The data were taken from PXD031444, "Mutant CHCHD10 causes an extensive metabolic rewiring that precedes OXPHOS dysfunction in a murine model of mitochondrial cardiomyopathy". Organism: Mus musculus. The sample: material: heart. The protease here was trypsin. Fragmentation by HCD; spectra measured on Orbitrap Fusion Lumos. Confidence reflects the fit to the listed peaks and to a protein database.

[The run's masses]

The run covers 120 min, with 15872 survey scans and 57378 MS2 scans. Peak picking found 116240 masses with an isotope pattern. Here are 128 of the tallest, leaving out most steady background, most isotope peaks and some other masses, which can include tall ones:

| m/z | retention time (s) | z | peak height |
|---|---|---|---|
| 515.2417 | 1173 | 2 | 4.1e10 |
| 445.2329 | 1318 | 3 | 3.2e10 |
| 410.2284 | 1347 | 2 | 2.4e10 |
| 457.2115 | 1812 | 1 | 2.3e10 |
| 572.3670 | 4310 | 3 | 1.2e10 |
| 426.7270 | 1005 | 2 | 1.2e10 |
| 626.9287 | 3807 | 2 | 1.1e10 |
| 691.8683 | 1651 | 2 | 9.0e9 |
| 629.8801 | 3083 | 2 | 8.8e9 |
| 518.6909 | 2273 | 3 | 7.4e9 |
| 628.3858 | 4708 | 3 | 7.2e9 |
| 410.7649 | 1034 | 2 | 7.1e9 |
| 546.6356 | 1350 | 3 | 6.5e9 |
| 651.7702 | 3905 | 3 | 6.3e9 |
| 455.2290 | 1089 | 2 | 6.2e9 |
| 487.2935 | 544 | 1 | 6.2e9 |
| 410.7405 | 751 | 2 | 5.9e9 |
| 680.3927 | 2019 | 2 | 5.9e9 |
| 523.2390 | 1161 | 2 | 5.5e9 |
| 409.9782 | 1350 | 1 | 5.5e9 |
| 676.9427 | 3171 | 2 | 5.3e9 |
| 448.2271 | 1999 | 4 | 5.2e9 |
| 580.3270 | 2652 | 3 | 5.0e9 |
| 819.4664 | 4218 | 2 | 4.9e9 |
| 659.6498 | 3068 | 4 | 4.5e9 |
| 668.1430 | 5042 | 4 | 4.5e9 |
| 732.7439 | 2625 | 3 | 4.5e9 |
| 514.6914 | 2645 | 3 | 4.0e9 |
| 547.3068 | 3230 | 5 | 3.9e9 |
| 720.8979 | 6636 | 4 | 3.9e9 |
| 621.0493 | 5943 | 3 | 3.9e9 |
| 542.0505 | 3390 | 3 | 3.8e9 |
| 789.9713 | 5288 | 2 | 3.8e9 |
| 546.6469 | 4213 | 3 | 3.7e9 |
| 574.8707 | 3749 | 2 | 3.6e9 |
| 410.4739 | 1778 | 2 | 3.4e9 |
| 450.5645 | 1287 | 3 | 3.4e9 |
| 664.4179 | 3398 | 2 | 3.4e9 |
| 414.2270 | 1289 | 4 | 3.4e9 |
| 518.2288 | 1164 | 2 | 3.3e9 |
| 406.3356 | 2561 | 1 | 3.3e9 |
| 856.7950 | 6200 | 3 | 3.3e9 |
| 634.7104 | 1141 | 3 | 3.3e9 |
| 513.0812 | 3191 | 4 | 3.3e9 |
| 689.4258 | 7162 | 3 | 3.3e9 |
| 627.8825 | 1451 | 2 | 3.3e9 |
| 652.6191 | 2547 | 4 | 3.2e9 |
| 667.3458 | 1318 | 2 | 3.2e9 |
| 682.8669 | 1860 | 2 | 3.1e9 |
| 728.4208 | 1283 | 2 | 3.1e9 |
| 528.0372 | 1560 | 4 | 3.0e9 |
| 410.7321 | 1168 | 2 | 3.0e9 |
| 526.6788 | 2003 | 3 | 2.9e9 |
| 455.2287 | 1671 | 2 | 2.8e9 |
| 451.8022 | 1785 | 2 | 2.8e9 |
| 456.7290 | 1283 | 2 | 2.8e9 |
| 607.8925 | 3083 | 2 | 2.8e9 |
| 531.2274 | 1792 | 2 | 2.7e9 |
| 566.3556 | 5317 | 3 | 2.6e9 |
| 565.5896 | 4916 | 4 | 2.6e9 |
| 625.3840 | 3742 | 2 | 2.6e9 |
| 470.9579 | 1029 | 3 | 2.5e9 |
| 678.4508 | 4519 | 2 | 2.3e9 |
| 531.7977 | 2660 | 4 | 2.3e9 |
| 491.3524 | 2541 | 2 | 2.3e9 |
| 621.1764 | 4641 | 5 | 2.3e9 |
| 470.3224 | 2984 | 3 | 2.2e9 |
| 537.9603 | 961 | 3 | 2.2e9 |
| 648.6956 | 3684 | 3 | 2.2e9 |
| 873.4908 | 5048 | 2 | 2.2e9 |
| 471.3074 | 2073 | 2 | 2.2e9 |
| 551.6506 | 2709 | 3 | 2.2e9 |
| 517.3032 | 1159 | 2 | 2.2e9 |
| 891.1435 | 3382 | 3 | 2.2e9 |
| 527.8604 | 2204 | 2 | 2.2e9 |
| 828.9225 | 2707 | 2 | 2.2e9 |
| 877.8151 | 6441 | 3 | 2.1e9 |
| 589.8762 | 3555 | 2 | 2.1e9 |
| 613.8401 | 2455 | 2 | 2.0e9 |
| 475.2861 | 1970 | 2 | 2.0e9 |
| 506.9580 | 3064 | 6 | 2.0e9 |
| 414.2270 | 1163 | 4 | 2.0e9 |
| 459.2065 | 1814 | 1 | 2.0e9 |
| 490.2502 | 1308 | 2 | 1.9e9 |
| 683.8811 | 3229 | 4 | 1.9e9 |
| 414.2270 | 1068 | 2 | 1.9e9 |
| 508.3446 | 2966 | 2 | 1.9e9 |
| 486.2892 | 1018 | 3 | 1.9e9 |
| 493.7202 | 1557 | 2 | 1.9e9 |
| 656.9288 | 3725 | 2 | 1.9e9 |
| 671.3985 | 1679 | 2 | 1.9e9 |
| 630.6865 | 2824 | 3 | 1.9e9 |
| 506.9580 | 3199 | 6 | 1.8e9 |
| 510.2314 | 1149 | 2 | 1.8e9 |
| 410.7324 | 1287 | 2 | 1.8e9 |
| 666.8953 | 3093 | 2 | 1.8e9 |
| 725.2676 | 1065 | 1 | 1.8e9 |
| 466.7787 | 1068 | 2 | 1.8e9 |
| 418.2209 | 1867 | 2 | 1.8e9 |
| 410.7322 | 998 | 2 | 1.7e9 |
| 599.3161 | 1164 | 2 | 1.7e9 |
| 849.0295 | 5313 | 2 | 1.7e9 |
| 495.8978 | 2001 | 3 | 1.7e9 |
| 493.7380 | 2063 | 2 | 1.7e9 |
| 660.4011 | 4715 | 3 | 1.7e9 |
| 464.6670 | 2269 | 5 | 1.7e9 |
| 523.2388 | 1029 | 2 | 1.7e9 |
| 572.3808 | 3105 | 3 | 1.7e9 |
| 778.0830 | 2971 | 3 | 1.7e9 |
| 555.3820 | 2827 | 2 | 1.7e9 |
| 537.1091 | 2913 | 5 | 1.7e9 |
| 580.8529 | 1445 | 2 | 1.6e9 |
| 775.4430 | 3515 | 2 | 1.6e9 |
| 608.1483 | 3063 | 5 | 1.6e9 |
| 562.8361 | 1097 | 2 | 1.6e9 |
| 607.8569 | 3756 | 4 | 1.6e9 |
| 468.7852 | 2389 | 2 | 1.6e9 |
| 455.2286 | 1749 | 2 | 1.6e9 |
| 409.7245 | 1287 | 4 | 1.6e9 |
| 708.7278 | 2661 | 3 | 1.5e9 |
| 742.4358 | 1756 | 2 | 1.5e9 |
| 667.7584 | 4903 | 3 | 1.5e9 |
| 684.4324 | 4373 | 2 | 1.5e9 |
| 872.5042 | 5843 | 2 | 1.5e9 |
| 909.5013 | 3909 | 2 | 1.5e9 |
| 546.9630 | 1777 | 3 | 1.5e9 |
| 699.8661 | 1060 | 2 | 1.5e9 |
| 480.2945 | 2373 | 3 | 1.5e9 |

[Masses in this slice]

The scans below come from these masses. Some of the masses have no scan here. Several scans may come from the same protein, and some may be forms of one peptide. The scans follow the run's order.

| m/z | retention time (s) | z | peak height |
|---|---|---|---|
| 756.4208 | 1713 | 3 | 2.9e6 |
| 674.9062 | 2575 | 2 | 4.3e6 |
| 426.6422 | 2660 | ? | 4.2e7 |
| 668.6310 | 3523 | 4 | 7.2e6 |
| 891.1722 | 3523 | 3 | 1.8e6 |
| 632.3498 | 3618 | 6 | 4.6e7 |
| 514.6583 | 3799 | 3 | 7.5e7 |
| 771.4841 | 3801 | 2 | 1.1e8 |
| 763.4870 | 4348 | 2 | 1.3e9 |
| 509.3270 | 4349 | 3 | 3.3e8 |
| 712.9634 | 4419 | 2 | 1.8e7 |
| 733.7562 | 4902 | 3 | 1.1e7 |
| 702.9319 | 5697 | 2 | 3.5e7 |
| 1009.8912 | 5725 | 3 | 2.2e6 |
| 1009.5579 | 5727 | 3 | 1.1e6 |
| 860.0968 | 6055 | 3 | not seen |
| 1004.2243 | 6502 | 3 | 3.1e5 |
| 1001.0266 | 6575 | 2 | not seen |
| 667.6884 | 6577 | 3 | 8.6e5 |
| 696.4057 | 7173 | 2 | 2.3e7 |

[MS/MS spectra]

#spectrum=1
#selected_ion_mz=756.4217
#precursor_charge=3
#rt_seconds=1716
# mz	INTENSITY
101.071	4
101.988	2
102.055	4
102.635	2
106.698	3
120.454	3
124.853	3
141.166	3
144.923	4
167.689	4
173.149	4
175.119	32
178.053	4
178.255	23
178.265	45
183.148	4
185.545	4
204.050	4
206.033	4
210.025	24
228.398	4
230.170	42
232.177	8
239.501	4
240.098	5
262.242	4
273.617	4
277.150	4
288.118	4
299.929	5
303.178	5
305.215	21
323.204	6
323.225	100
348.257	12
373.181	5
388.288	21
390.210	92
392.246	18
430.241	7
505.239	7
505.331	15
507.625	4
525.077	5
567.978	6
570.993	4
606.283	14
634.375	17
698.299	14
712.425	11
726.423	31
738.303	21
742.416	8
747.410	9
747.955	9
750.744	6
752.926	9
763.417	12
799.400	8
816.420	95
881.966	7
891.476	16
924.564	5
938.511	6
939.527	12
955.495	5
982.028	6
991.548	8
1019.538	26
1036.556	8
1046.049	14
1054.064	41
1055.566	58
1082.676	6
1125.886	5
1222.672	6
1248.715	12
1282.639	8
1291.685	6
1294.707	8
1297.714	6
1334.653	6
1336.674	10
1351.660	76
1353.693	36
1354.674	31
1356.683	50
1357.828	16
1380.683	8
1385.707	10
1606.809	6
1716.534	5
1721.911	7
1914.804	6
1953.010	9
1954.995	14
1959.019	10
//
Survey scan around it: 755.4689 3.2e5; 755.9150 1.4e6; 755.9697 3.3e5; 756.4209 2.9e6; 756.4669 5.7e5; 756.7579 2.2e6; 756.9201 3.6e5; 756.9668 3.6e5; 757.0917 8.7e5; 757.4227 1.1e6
Interpreted peaks:
ion	m/z
y(1)	175.119
y(2)	303.178
y(3)	390.210
y(4)	505.239
y(5)	606.283
y(7)	816.420
y(8)	1248.715
y(10)(2+)	752.926
y(12)(2+)	881.966
y(13)(2+)	938.511
b(1)	392.246
b(2)	505.331
b(3)	634.375
b(4)	763.417
b(5)	891.476
b(6)	1019.538
b(7)(2+)	726.423
b(11)(2+)	939.527
y(3)-NH3	373.181
y(7)-NH3	799.400
precursor-NH3(3+)	750.744
Imm-Q	101.071
Imm-E	102.055
whole tag	305.215
Interpretation: (tmtpro)-SIEEQQK(tmtpro)PLTDSQR - 0.99

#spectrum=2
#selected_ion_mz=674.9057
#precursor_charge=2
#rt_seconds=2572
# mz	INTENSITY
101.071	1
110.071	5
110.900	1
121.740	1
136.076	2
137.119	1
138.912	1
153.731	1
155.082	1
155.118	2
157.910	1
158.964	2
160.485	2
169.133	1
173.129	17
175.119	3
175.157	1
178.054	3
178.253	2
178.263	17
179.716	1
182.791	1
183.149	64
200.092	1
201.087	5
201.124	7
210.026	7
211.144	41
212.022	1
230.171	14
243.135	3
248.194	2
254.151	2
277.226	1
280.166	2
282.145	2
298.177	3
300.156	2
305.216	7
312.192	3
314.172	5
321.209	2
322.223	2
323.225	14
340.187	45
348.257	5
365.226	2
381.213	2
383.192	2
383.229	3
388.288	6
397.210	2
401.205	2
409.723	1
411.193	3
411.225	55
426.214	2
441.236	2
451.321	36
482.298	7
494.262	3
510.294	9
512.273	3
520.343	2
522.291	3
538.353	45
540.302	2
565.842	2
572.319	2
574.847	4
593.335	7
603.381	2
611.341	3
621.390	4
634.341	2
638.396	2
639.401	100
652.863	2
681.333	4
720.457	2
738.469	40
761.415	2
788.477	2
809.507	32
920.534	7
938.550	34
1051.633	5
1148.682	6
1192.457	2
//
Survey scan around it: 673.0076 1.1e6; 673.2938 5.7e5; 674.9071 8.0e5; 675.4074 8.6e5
Interpreted peaks:
ion	m/z
y(1)	451.321
y(2)	538.353
y(3)	639.401
y(4)	738.469
y(5)	809.507
y(6)	938.550
y(7)	1051.633
y(8)	1148.682
y(8)(2+)	574.847
b(2)	201.124
b(3)	298.177
b(5)	540.302
b(6)	611.341
y(2)-H2O	520.343
y(3)-H2O	621.390
y(4)-H2O	720.457
y(6)-H2O	920.534
y(8)-H2O(2+)	565.842
b(3)-H2O	280.166
b(5)-H2O	522.291
b(6)-H2O	593.335
a(2)	173.129
PI-CO internal	183.149
EA internal	201.087
PI internal	211.144
IE internal	243.135
EAV-H2O internal	282.145
EAV internal	300.156
IEA internal	314.172
PIE internal	340.187
EAVT internal	401.205
PIEA internal	411.225
PIEAV internal	510.294
whole tag	305.216
Interpretation: TVPIEAVTSK(tmtpro) - 0.99

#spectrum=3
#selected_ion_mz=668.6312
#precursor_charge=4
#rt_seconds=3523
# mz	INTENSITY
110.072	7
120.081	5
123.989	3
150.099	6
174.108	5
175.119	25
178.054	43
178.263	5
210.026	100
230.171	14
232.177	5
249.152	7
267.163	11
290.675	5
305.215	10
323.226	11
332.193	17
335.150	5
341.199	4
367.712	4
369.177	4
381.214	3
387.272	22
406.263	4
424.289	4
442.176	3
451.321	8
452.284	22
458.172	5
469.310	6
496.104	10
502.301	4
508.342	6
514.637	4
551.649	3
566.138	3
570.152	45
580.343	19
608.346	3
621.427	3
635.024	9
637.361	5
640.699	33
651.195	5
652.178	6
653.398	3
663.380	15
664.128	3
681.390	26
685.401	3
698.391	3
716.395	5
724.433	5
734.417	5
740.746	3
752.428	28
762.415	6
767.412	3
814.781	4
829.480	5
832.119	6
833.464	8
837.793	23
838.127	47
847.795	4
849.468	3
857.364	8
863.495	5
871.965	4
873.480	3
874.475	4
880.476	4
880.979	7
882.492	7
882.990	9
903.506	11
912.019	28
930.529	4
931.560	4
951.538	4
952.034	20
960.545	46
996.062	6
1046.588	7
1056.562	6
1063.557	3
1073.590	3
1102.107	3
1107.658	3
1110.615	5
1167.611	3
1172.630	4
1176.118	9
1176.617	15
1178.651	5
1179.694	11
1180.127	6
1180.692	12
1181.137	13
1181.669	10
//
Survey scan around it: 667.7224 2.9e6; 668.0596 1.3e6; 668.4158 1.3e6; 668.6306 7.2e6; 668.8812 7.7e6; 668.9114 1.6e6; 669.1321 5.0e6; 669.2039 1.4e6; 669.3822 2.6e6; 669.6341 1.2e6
Interpreted peaks:
ion	m/z
y(1)	175.119
y(3)	387.272
y(4)	502.301
y(9)	1073.590
y(12)(2+)	863.495
y(13)(2+)	912.019
y(13)(3+)	608.346
y(14)(2+)	960.545
y(14)(3+)	640.699
y(15)(2+)	996.062
y(16)(2+)	1046.588
y(17)(2+)	1110.615
y(17)(3+)	740.746
b(1)	452.284
b(2)	580.343
b(3)	681.390
b(4)	752.428
b(15)(3+)	762.415
y(9)-NH3	1056.562
y(13)-NH3(2+)	903.506
y(14)-H2O(2+)	951.538
y(14)-NH3(2+)	952.034
y(17)-NH3(2+)	1102.107
b(3)-H2O	663.380
b(4)-H2O	734.417
a(1)	424.289
a(3)	653.398
a(4)	724.433
precursor-H2O(4+)	664.128
Imm-F	120.081
whole tag	305.215
Interpretation: (tmtpro)-FQTAPPGK(tmtpro)YPNGFRDVLR - 0.99

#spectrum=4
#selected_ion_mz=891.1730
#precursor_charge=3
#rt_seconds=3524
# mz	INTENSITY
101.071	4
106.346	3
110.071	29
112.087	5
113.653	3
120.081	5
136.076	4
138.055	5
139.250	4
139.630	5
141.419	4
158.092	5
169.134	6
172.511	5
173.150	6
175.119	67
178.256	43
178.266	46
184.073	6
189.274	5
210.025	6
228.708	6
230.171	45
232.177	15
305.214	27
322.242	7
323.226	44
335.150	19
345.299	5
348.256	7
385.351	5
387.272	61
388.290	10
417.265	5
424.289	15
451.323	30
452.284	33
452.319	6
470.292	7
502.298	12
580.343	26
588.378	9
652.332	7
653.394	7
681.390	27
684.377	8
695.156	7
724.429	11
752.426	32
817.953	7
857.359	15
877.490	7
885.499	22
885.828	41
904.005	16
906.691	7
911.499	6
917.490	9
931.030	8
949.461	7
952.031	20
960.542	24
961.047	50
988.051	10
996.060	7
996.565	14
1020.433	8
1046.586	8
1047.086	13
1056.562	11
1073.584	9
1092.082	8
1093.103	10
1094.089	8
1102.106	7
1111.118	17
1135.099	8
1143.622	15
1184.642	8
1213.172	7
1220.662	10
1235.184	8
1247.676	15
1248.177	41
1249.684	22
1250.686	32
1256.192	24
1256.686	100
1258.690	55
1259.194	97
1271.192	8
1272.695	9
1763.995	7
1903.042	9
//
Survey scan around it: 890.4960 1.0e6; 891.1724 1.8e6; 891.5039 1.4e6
Same neutral mass as scan 3, at another charge and at about the same time. The peaks in common include scan 3's b(4), y(1), y(3), y(4), y(9), y(14)(2+), y(15)(2+) and y(16)(2+).
Interpreted peaks:
ion	m/z
y(1)	175.119
y(3)	387.272
y(4)	502.298
y(9)	1073.584
y(14)(2+)	960.542
y(15)(2+)	996.060
y(16)(2+)	1046.586
b(1)	452.284
b(2)	580.343
b(3)	681.390
b(4)	752.426
y(1)-NH3	158.092
y(9)-NH3	1056.562
y(14)-NH3	1903.042
y(14)-NH3(2+)	952.031
y(17)-NH3(2+)	1102.106
a(1)	424.289
a(3)	653.394
a(4)	724.429
precursor-NH3(3+)	885.499
Imm-Q	101.071
Imm-R-NH3	112.087
Imm-F	120.081
Imm-Y	136.076
whole tag	305.214
precursor-NH3(3+) 13C	885.828
y(14)(2+) 13C	961.047
y(15)(2+) 13C	996.565
y(16)(2+) 13C	1047.086
Interpretation: (tmtpro)-FQTAPPGK(tmtpro)YPNGFRDVLR - 0.90

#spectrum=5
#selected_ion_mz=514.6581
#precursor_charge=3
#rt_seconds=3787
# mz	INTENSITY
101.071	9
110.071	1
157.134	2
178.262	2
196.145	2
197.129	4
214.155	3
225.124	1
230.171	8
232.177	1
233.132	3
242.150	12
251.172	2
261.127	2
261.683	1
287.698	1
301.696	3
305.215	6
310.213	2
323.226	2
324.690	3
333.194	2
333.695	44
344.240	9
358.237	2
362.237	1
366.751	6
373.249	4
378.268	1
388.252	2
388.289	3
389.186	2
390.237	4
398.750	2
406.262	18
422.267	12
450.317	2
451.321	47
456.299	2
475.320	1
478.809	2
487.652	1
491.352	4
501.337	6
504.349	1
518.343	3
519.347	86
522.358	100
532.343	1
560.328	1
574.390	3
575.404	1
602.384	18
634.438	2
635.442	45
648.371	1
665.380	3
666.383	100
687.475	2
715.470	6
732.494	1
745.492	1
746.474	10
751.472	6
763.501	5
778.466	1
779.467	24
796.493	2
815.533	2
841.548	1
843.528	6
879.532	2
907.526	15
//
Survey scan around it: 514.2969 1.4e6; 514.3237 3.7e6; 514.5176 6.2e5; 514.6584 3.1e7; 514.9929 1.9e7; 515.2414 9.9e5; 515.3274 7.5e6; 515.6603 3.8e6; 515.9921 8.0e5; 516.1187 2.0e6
Interpreted peaks:
ion	m/z
y(1)	451.321
y(2)	522.358
y(2)(2+)	261.683
y(3)	635.442
y(4)	763.501
b(1)	406.262
b(2)	519.347
b(3)	666.383
b(4)	779.467
b(5)	907.526
y(2)-H2O	504.349
y(4)-H2O	745.492
y(4)-NH3	746.474
b(2)-H2O	501.337
b(3)-CH4SO	602.384
b(3)-H2O	648.371
b(4)-CH4SO	715.470
b(5)-CH4SO	843.528
a(1)	378.268
a(2)	491.352
a(4)	751.472
a(5)	879.532
LQ-CO internal	214.155
LM(ox)-CO internal	233.132
LQ internal	242.150
LM(ox) internal	261.127
M(ox)LQ internal	389.186
Imm-Q	101.071
whole tag	305.215
Interpretation: (tmtpro)-TLM(ox)LQIAK(tmtpro) - 0.99

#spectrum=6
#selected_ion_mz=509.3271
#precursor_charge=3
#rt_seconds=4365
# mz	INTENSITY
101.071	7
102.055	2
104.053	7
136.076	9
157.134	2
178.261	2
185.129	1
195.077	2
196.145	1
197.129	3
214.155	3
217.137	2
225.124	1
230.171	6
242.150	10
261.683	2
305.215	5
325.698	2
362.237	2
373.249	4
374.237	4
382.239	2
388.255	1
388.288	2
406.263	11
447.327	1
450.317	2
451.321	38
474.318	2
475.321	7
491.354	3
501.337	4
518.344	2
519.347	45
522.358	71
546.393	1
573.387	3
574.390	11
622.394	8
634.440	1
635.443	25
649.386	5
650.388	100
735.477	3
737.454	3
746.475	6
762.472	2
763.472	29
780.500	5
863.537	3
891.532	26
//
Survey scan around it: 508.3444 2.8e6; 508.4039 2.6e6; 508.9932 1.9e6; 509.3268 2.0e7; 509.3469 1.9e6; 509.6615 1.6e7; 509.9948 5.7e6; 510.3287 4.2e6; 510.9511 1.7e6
Relative to scan 5, the neutral mass is about 15.99 Da lighter. Recurring here: scan 5's b(1), b(2), y(1), y(2), y(2)(2+) and y(3). Moved by the same mass: scan 5's b(3) to 650.388, b(4) to 763.472, b(5) to 891.532.
Interpreted peaks:
ion	m/z
y(1)	451.321
y(2)	522.358
y(2)(2+)	261.683
y(3)	635.443
b(1)	406.263
b(2)	519.347
b(3)	650.388
b(4)	763.472
b(5)	891.532
y(4)-NH3	746.475
b(2)-H2O	501.337
a(2)	491.354
a(3)	622.394
a(4)	735.477
a(5)	863.537
IA-CO internal	157.134
IA internal	185.129
LQ-CO internal	214.155
LQ internal	242.150
Imm-Q	101.071
Imm-M	104.053
whole tag	305.215
Interpretation: (tmtpro)-TLMLQIAK(tmtpro) - 0.99

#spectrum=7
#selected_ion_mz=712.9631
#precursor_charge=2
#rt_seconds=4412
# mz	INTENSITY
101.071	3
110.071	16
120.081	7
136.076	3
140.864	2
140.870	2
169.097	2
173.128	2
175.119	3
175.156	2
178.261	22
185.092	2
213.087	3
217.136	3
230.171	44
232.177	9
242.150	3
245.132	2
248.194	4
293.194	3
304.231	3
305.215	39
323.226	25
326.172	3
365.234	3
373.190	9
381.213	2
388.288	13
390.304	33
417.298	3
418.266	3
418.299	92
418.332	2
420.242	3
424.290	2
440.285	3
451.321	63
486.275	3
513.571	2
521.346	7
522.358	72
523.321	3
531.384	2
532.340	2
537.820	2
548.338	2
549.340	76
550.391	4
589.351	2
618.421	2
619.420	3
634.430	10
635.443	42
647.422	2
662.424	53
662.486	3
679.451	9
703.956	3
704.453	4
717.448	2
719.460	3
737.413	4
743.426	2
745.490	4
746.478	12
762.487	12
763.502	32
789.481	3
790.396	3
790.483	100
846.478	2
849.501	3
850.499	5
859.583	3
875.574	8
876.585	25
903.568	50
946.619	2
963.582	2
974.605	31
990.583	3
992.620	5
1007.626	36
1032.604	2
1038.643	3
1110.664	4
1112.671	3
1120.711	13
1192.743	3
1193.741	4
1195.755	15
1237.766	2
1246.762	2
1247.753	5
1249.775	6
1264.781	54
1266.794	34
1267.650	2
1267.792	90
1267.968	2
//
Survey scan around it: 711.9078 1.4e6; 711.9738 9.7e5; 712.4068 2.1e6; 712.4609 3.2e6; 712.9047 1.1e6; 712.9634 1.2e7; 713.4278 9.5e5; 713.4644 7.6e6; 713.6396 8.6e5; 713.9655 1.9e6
Against scan 6, this peptide measures about 101.05 Da lighter. The peaks in common include that scan's y(1), y(2) and y(3). Shifted by that mass: that scan's b(2) to 418.299 (b(1) here), b(3) to 549.340 (b(2) here), b(4) to 662.424 (b(3) here), b(5) to 790.483 (b(4) here).
Interpreted peaks:
ion	m/z
y(1)	451.321
y(2)	522.358
y(3)	635.443
y(4)	763.502
y(5)	876.585
y(6)	1007.626
b(1)	418.299
b(2)	549.340
b(3)	662.424
b(4)	790.483
b(5)	903.568
b(6)	974.605
y(3)-NH3	618.421
y(4)-H2O	745.490
y(4)-NH3	746.478
a(1)	390.304
a(2)	521.346
a(3)	634.430
a(4)	762.487
a(5)	875.574
precursor-H2O(2+)	703.956
precursor-NH3(2+)	704.453
ML-CO internal	217.136
LQ internal	242.150
ML internal	245.132
MLQ internal	373.190
MLQI internal	486.275
Imm-Q	101.071
whole tag	305.215
Interpretation: (tmtpro)-LMLQIAK(tmtpro) - 0.99

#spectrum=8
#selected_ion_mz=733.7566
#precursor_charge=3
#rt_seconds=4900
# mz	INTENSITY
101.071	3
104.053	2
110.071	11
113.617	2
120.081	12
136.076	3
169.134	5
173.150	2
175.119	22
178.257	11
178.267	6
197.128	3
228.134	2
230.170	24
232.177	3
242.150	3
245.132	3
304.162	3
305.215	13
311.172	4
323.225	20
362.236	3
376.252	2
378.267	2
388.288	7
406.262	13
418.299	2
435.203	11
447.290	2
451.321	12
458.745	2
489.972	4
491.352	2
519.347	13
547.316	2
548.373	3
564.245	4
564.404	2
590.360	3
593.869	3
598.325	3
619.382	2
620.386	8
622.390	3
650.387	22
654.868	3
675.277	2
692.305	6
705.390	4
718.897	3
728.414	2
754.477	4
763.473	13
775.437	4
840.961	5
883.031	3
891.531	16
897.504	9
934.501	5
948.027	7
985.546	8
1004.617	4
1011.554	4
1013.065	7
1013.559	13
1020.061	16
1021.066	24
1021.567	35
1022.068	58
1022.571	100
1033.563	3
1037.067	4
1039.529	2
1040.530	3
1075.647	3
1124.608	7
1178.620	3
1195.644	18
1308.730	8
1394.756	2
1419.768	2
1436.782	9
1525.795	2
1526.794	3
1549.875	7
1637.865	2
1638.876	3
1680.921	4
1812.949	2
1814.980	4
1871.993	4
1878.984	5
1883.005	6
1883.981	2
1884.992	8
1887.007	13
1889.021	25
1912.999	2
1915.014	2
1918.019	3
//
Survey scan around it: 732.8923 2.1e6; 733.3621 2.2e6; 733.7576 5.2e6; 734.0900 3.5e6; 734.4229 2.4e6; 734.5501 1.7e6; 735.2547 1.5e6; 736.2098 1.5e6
Against scan 6, this peptide measures about 673.29 Da heavier. The peaks in common include that scan's b(1), b(2), b(3), b(4) and b(5). Moved by the same mass, divided by the ion's charge: that scan's y(1) to 1124.608 (y(6) here), y(2) to 1195.644 (y(7) here), y(2)(2+) to 598.325 (y(7)(2+) here), y(3) to 1308.730 (y(8) here).
Interpreted peaks:
ion	m/z
y(1)	175.119
y(2)	304.162
y(3)	435.203
y(4)	564.245
y(5)	692.305
y(6)	1124.608
y(7)	1195.644
y(7)(2+)	598.325
y(8)	1308.730
y(8)(2+)	654.868
y(9)	1436.782
y(9)(2+)	718.897
y(10)	1549.875
y(10)(2+)	775.437
y(11)	1680.921
y(11)(2+)	840.961
y(12)(2+)	897.504
b(1)	406.262
b(2)	519.347
b(3)	650.387
b(4)	763.473
b(5)	891.531
b(6)	1004.617
b(7)	1075.647
b(8)(2+)	754.477
b(10)(2+)	883.031
b(12)(2+)	1013.065
y(5)-NH3	675.277
y(7)-NH3	1178.620
y(9)-NH3	1419.768
a(1)	378.267
a(2)	491.352
a(3)	622.390
Imm-Q	101.071
Imm-M	104.053
whole tag	305.215
b(12)(2+) 13C	1013.559
Interpretation: (tmtpro)-TLMLQIAK(tmtpro)QEMER - 0.99

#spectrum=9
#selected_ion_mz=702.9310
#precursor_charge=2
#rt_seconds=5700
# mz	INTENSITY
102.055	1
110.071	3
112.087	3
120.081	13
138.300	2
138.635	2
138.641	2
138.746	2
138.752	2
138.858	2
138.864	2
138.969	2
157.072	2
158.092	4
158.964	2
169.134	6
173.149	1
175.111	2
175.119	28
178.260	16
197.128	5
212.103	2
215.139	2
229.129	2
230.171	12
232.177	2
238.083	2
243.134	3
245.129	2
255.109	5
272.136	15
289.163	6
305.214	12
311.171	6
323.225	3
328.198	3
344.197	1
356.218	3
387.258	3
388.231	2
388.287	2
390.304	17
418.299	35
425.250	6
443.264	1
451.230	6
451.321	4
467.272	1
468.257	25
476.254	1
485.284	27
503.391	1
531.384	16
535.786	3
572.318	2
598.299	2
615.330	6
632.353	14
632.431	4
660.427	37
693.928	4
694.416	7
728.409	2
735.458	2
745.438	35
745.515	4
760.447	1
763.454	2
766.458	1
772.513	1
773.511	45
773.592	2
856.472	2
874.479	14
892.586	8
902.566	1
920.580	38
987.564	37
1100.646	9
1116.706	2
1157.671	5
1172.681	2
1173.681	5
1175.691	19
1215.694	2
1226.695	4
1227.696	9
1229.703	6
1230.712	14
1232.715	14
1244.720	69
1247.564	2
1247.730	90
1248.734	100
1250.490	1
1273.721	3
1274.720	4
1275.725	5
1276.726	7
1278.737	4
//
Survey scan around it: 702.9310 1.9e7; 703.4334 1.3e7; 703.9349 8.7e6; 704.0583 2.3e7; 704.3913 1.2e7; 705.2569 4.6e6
Interpreted peaks:
ion	m/z
y(1)	175.119
y(2)	289.163
y(3)	388.231
y(4)	485.284
y(5)	632.353
y(6)	745.438
y(7)	874.479
y(8)	987.564
b(1)	418.299
b(2)	531.384
b(3)	660.427
b(4)	773.511
b(5)	920.580
b(7)	1116.706
y(1)-NH3	158.092
y(2)-NH3	272.136
y(4)-H2O	467.272
y(4)-NH3	468.257
y(5)-NH3	615.330
y(6)-NH3	728.409
y(7)-H2O	856.472
b(5)-H2O	902.566
a(1)	390.304
a(2)	503.391
a(3)	632.431
a(4)	745.515
a(5)	892.586
precursor-H2O(2+)	693.928
precursor-NH3(2+)	694.416
PV-CO internal	169.134
PV internal	197.128
LE-CO internal	215.139
LE internal	243.134
FP internal	245.129
PVN internal	311.171
FPV internal	344.197
LEL internal	356.218
Imm-E	102.055
Imm-R-NH3	112.087
Imm-F	120.081
whole tag	305.214
Interpretation: (tmtpro)-LLELFPVNR - 0.99

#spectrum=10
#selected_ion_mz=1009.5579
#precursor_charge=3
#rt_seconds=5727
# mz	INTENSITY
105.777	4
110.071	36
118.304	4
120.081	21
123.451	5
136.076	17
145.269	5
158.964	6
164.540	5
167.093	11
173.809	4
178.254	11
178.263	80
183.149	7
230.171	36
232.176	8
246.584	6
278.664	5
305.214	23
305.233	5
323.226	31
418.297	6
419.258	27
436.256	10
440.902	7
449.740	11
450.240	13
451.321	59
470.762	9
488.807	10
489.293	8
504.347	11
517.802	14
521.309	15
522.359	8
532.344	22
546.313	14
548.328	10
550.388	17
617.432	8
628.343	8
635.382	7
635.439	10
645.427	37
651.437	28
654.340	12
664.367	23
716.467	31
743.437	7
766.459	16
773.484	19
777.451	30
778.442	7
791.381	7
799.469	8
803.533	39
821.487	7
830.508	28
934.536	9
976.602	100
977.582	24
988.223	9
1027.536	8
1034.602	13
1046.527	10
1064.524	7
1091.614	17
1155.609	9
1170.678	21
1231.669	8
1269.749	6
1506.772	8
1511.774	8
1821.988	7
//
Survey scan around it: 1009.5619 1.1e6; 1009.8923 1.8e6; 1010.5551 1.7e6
Interpreted peaks:
ion	m/z
y(1)	451.321
y(2)	550.388
y(3)	651.437
y(4)	766.459
y(6)	976.602
y(6)(2+)	488.807
y(8)	1170.678
y(9)	1269.749
y(9)(2+)	635.382
b(1)	419.258
b(2)	532.344
b(3)	645.427
b(4)	716.467
b(5)	773.484
b(6)	830.508
b(7)	977.582
b(8)	1034.602
b(9)	1091.614
b(12)	1511.774
y(7)-H2O(2+)	548.328
a(2)	504.347
a(3)	617.432
precursor-CH4SO(3+)	988.223
Imm-H	110.071
Imm-F	120.081
whole tag	305.214
Interpretation: (tmtpro)-NLLAGGFGGM(ox)C(cam)LVFVGHPLDTVK(tmtpro) - 0.99

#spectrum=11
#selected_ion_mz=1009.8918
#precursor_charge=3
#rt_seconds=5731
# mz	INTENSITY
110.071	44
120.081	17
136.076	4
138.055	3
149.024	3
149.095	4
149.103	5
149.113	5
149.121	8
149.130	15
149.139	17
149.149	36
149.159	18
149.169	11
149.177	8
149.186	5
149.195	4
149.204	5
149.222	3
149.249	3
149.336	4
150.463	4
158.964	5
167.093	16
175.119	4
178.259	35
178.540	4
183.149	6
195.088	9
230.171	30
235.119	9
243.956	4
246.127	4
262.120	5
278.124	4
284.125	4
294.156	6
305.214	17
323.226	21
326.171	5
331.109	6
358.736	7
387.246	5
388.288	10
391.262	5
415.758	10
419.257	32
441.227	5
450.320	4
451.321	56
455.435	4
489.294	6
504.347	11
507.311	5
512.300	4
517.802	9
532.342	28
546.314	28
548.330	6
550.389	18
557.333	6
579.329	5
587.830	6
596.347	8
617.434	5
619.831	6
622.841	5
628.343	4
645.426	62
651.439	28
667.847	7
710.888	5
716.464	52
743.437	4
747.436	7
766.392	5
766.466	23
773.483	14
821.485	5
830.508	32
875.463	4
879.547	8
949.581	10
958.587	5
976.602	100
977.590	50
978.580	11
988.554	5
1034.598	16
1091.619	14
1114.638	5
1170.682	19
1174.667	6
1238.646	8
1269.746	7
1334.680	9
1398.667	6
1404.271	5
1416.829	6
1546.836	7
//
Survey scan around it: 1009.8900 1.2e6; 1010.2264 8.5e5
Interpreted peaks:
ion	m/z
y(1)	451.321
y(2)	550.389
y(3)	651.439
y(4)	766.466
y(5)	879.547
y(6)	976.602
y(7)(2+)	557.333
y(8)	1170.682
y(9)	1269.746
y(10)	1416.829
b(1)	419.257
b(2)	532.342
b(3)	645.426
b(4)	716.464
b(5)	773.483
b(6)	830.508
b(8)	1034.598
b(9)	1091.619
b(10)	1238.646
y(6)-H2O	958.587
y(7)-H2O(2+)	548.330
b(11)-CH4SO	1334.680
b(13)-CH4SO	1546.836
a(1)	391.262
a(2)	504.347
a(3)	617.434
GH-CO internal	167.093
GH internal	195.088
HP internal	235.119
GGF internal	262.120
VGH internal	294.156
PLD internal	326.171
FVGH internal	441.227
Imm-H	110.071
Imm-F	120.081
whole tag	305.214
Interpretation: (tmtpro)-NLLAGGFGGM(ox)C(cam)LVFVGHPLDTVK(tmtpro) at M+1 - 0.99

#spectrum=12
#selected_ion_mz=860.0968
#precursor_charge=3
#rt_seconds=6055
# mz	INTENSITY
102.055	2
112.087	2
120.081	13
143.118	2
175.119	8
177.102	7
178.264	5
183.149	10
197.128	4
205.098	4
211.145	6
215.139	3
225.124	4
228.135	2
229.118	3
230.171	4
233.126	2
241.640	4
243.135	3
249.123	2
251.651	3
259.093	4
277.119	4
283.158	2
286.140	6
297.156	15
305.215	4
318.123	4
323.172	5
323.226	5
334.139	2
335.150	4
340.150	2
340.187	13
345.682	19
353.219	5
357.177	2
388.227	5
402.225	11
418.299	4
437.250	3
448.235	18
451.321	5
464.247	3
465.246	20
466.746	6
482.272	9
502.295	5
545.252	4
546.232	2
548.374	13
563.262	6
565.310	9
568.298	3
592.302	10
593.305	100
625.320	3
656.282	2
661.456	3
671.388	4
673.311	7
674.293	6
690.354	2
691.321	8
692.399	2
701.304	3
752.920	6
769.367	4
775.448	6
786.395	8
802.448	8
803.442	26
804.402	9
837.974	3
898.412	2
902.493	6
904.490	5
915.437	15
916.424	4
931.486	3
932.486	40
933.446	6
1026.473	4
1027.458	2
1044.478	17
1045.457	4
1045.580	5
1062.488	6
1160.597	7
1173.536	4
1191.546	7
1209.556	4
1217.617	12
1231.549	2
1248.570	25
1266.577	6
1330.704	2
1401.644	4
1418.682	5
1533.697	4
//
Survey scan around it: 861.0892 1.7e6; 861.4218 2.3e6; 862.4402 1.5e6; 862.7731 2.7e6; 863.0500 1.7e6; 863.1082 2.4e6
Interpreted peaks: none
Interpretation: unidentified

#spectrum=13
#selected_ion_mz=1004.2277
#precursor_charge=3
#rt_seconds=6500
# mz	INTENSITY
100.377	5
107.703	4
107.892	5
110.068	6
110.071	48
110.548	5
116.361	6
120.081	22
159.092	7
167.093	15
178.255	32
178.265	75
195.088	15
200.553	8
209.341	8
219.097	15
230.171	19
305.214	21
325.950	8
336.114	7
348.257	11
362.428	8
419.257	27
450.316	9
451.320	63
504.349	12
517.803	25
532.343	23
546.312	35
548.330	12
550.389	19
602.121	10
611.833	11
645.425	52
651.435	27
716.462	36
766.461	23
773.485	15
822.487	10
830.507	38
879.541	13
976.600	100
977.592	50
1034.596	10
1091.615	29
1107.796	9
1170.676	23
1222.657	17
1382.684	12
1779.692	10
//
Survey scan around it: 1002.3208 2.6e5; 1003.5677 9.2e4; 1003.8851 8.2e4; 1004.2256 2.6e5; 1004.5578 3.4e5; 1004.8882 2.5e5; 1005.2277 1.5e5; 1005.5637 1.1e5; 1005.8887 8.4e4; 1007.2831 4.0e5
Relative to scan 10, this peptide measures about 15.99 Da lighter. Shared peaks include that scan's b(8), b(9), y(1), y(2), y(3), y(4), y(6) and y(8).
Interpreted peaks:
ion	m/z
y(1)	451.320
y(2)	550.389
y(3)	651.435
y(4)	766.461
y(5)	879.541
y(6)	976.600
y(8)	1170.676
b(1)	419.257
b(2)	532.343
b(3)	645.425
b(4)	716.462
b(5)	773.485
b(6)	830.507
b(8)	1034.596
b(9)	1091.615
b(10)	1222.657
b(11)	1382.684
y(7)-H2O(2+)	548.330
a(2)	504.349
GH-CO internal	167.093
GH internal	195.088
Imm-H	110.071
Imm-F	120.081
whole tag	305.214
Interpretation: (tmtpro)-NLLAGGFGGMC(cam)LVFVGHPLDTVK(tmtpro) - 0.99

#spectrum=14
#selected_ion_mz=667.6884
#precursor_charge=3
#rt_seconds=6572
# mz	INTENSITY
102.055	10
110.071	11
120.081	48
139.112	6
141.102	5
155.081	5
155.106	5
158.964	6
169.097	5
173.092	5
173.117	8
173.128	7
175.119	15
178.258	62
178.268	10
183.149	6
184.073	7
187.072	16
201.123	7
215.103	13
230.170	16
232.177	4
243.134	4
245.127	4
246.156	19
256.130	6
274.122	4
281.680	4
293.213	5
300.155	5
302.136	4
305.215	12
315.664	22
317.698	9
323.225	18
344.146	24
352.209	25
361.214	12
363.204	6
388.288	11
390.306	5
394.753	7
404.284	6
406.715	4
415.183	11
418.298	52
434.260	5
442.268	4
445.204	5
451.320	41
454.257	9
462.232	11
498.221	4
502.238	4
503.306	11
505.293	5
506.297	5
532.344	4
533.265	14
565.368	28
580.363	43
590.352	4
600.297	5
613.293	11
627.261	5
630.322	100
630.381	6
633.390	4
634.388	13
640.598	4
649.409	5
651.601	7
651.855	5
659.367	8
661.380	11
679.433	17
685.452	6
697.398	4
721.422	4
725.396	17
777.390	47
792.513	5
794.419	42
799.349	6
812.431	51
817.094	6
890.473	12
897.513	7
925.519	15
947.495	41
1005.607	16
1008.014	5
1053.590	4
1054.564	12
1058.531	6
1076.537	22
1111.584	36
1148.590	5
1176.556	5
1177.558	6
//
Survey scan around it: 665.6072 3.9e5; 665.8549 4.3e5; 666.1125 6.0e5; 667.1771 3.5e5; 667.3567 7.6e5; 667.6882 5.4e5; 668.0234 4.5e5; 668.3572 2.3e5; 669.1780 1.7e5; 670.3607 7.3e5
Interpreted peaks:
ion	m/z
y(1)	175.119
y(2)	246.156
y(4)	462.232
y(5)	533.265
y(6)	630.322
y(6)(2+)	315.664
y(7)	777.390
y(8)	890.473
y(9)	947.495
y(10)	1076.537
b(1)	418.298
b(2)	565.368
b(3)	725.396
b(4)	812.431
b(5)	925.519
b(6)	1054.564
b(7)	1111.584
y(4)-NH3	445.204
y(6)-NH3	613.293
y(10)-H2O	1058.531
b(4)-H2O	794.419
a(1)	390.306
a(3)	697.398
PA-CO internal	141.102
PA internal	169.097
SL-CO internal	173.128
EG internal	187.072
SL internal	201.123
LE internal	243.134
FP internal	245.127
PAS internal	256.130
LEG internal	300.155
Imm-E	102.055
Imm-F	120.081
whole tag	305.215
Interpretation: (tmtpro)-LFC(cam)SLEGLFPASEAR - 0.99

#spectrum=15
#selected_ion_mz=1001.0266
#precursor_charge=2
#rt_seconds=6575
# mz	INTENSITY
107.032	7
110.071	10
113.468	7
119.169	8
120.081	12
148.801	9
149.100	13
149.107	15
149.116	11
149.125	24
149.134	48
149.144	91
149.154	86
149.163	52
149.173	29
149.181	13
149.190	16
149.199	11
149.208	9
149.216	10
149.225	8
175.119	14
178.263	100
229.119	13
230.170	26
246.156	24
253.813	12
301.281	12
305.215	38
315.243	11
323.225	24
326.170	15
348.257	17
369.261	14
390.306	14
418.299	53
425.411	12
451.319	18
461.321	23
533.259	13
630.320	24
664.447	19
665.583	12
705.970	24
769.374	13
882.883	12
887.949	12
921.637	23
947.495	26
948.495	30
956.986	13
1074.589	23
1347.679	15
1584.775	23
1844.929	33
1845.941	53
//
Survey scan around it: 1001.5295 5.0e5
Same neutral mass as scan 14, at another charge and at about the same time. Recurring here: scan 14's b(1), y(1), y(2), y(6) and y(9).
Interpreted peaks:
ion	m/z
y(1)	175.119
y(2)	246.156
y(6)	630.320
y(9)	947.495
b(1)	418.299
a(1)	390.306
Imm-F	120.081
whole tag	305.215
y(9) 13C	948.495
Interpretation: (tmtpro)-LFC(cam)SLEGLFPASEAR - 0.90

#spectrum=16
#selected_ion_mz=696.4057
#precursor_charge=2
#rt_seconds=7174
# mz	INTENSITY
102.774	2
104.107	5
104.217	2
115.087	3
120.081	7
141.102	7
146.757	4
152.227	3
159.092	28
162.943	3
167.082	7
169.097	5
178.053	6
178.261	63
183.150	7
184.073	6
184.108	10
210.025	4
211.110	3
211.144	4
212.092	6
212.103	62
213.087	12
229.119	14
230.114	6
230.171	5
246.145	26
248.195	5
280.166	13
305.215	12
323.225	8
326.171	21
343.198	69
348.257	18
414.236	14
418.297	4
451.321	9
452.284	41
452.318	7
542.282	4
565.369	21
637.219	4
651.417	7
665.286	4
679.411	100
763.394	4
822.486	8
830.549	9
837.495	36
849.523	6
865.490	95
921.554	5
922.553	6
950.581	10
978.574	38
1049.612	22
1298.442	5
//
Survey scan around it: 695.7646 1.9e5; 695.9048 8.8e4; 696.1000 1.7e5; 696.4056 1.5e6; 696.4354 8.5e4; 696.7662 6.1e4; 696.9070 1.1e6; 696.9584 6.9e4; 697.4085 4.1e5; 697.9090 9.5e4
Interpreted peaks:
ion	m/z
y(2)	246.145
y(3)	343.198
y(4)	414.236
b(1)	452.284
b(2)	565.369
b(3)	679.411
b(4)	865.490
b(5)	978.574
b(6)	1049.612
y(2)-NH3	229.119
y(3)-NH3	326.171
a(3)	651.417
a(4)	837.495
a(5)	950.581
AP-CO internal	141.102
AP internal	169.097
PN-CO internal	184.108
PN internal	212.103
Imm-F	120.081
Imm-W	159.092
whole tag	305.215
Interpretation: (tmtpro)-FLNWIAPNL - 0.99

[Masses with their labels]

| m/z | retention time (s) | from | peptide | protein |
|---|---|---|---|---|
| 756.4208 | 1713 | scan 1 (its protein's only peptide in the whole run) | (tmtpro)-SIEEQQK(tmtpro)PLTDSQR | Ago2 (rests on one peptide) |
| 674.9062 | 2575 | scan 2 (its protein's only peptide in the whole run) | TVPIEAVTSK(tmtpro) | Cttn (rests on one peptide) |
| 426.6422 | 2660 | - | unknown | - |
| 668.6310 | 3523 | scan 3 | (tmtpro)-FQTAPPGK(tmtpro)YPNGFRDVLR | Slc25a20 |
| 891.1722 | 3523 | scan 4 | (tmtpro)-FQTAPPGK(tmtpro)YPNGFRDVLR | Slc25a20 |
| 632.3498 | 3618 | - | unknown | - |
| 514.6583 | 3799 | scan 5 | (tmtpro)-TLM(ox)LQIAK(tmtpro) | Tnni3 |
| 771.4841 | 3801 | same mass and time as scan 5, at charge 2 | (tmtpro)-TLM(ox)LQIAK(tmtpro) | Tnni3 |
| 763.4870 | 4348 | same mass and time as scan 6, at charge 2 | (tmtpro)-TLMLQIAK(tmtpro) | Tnni3 |
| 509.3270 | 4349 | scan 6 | (tmtpro)-TLMLQIAK(tmtpro) | Tnni3 |
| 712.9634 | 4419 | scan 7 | (tmtpro)-LMLQIAK(tmtpro) | Tnni3 |
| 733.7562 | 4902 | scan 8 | (tmtpro)-TLMLQIAK(tmtpro)QEMER | Tnni3 |
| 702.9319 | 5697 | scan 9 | (tmtpro)-LLELFPVNR | Bzw2 |
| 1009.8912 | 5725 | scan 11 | (tmtpro)-NLLAGGFGGM(ox)C(cam)LVFVGHPLDTVK(tmtpro) at M+1 | Slc25a20 |
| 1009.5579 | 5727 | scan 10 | (tmtpro)-NLLAGGFGGM(ox)C(cam)LVFVGHPLDTVK(tmtpro) | Slc25a20 |
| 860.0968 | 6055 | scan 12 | unknown | - |
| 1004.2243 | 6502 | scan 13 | (tmtpro)-NLLAGGFGGMC(cam)LVFVGHPLDTVK(tmtpro) | Slc25a20 |
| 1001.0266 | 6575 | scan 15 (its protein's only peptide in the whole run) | (tmtpro)-LFC(cam)SLEGLFPASEAR | Icam1 (rests on one peptide) |
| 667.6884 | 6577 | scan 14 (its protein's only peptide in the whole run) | (tmtpro)-LFC(cam)SLEGLFPASEAR | Icam1 (rests on one peptide) |
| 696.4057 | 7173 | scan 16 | (tmtpro)-FLNWIAPNL | Slc25a20 |

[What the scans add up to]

- Scans 3, 4, 10, 11, 13 and 16: 3 peptides of Mitochondrial carnitine/acylcarnitine carrier protein (Slc25a20, Q9Z2Z6). These scans cover residues 13-35, 237-254 and 293-301 of its 301 residues.
- Scans 5, 6, 7 and 8: 3 peptides of Troponin I, cardiac muscle (Tnni3, P48787). These scans cover residues 52-64 of its 211 residues.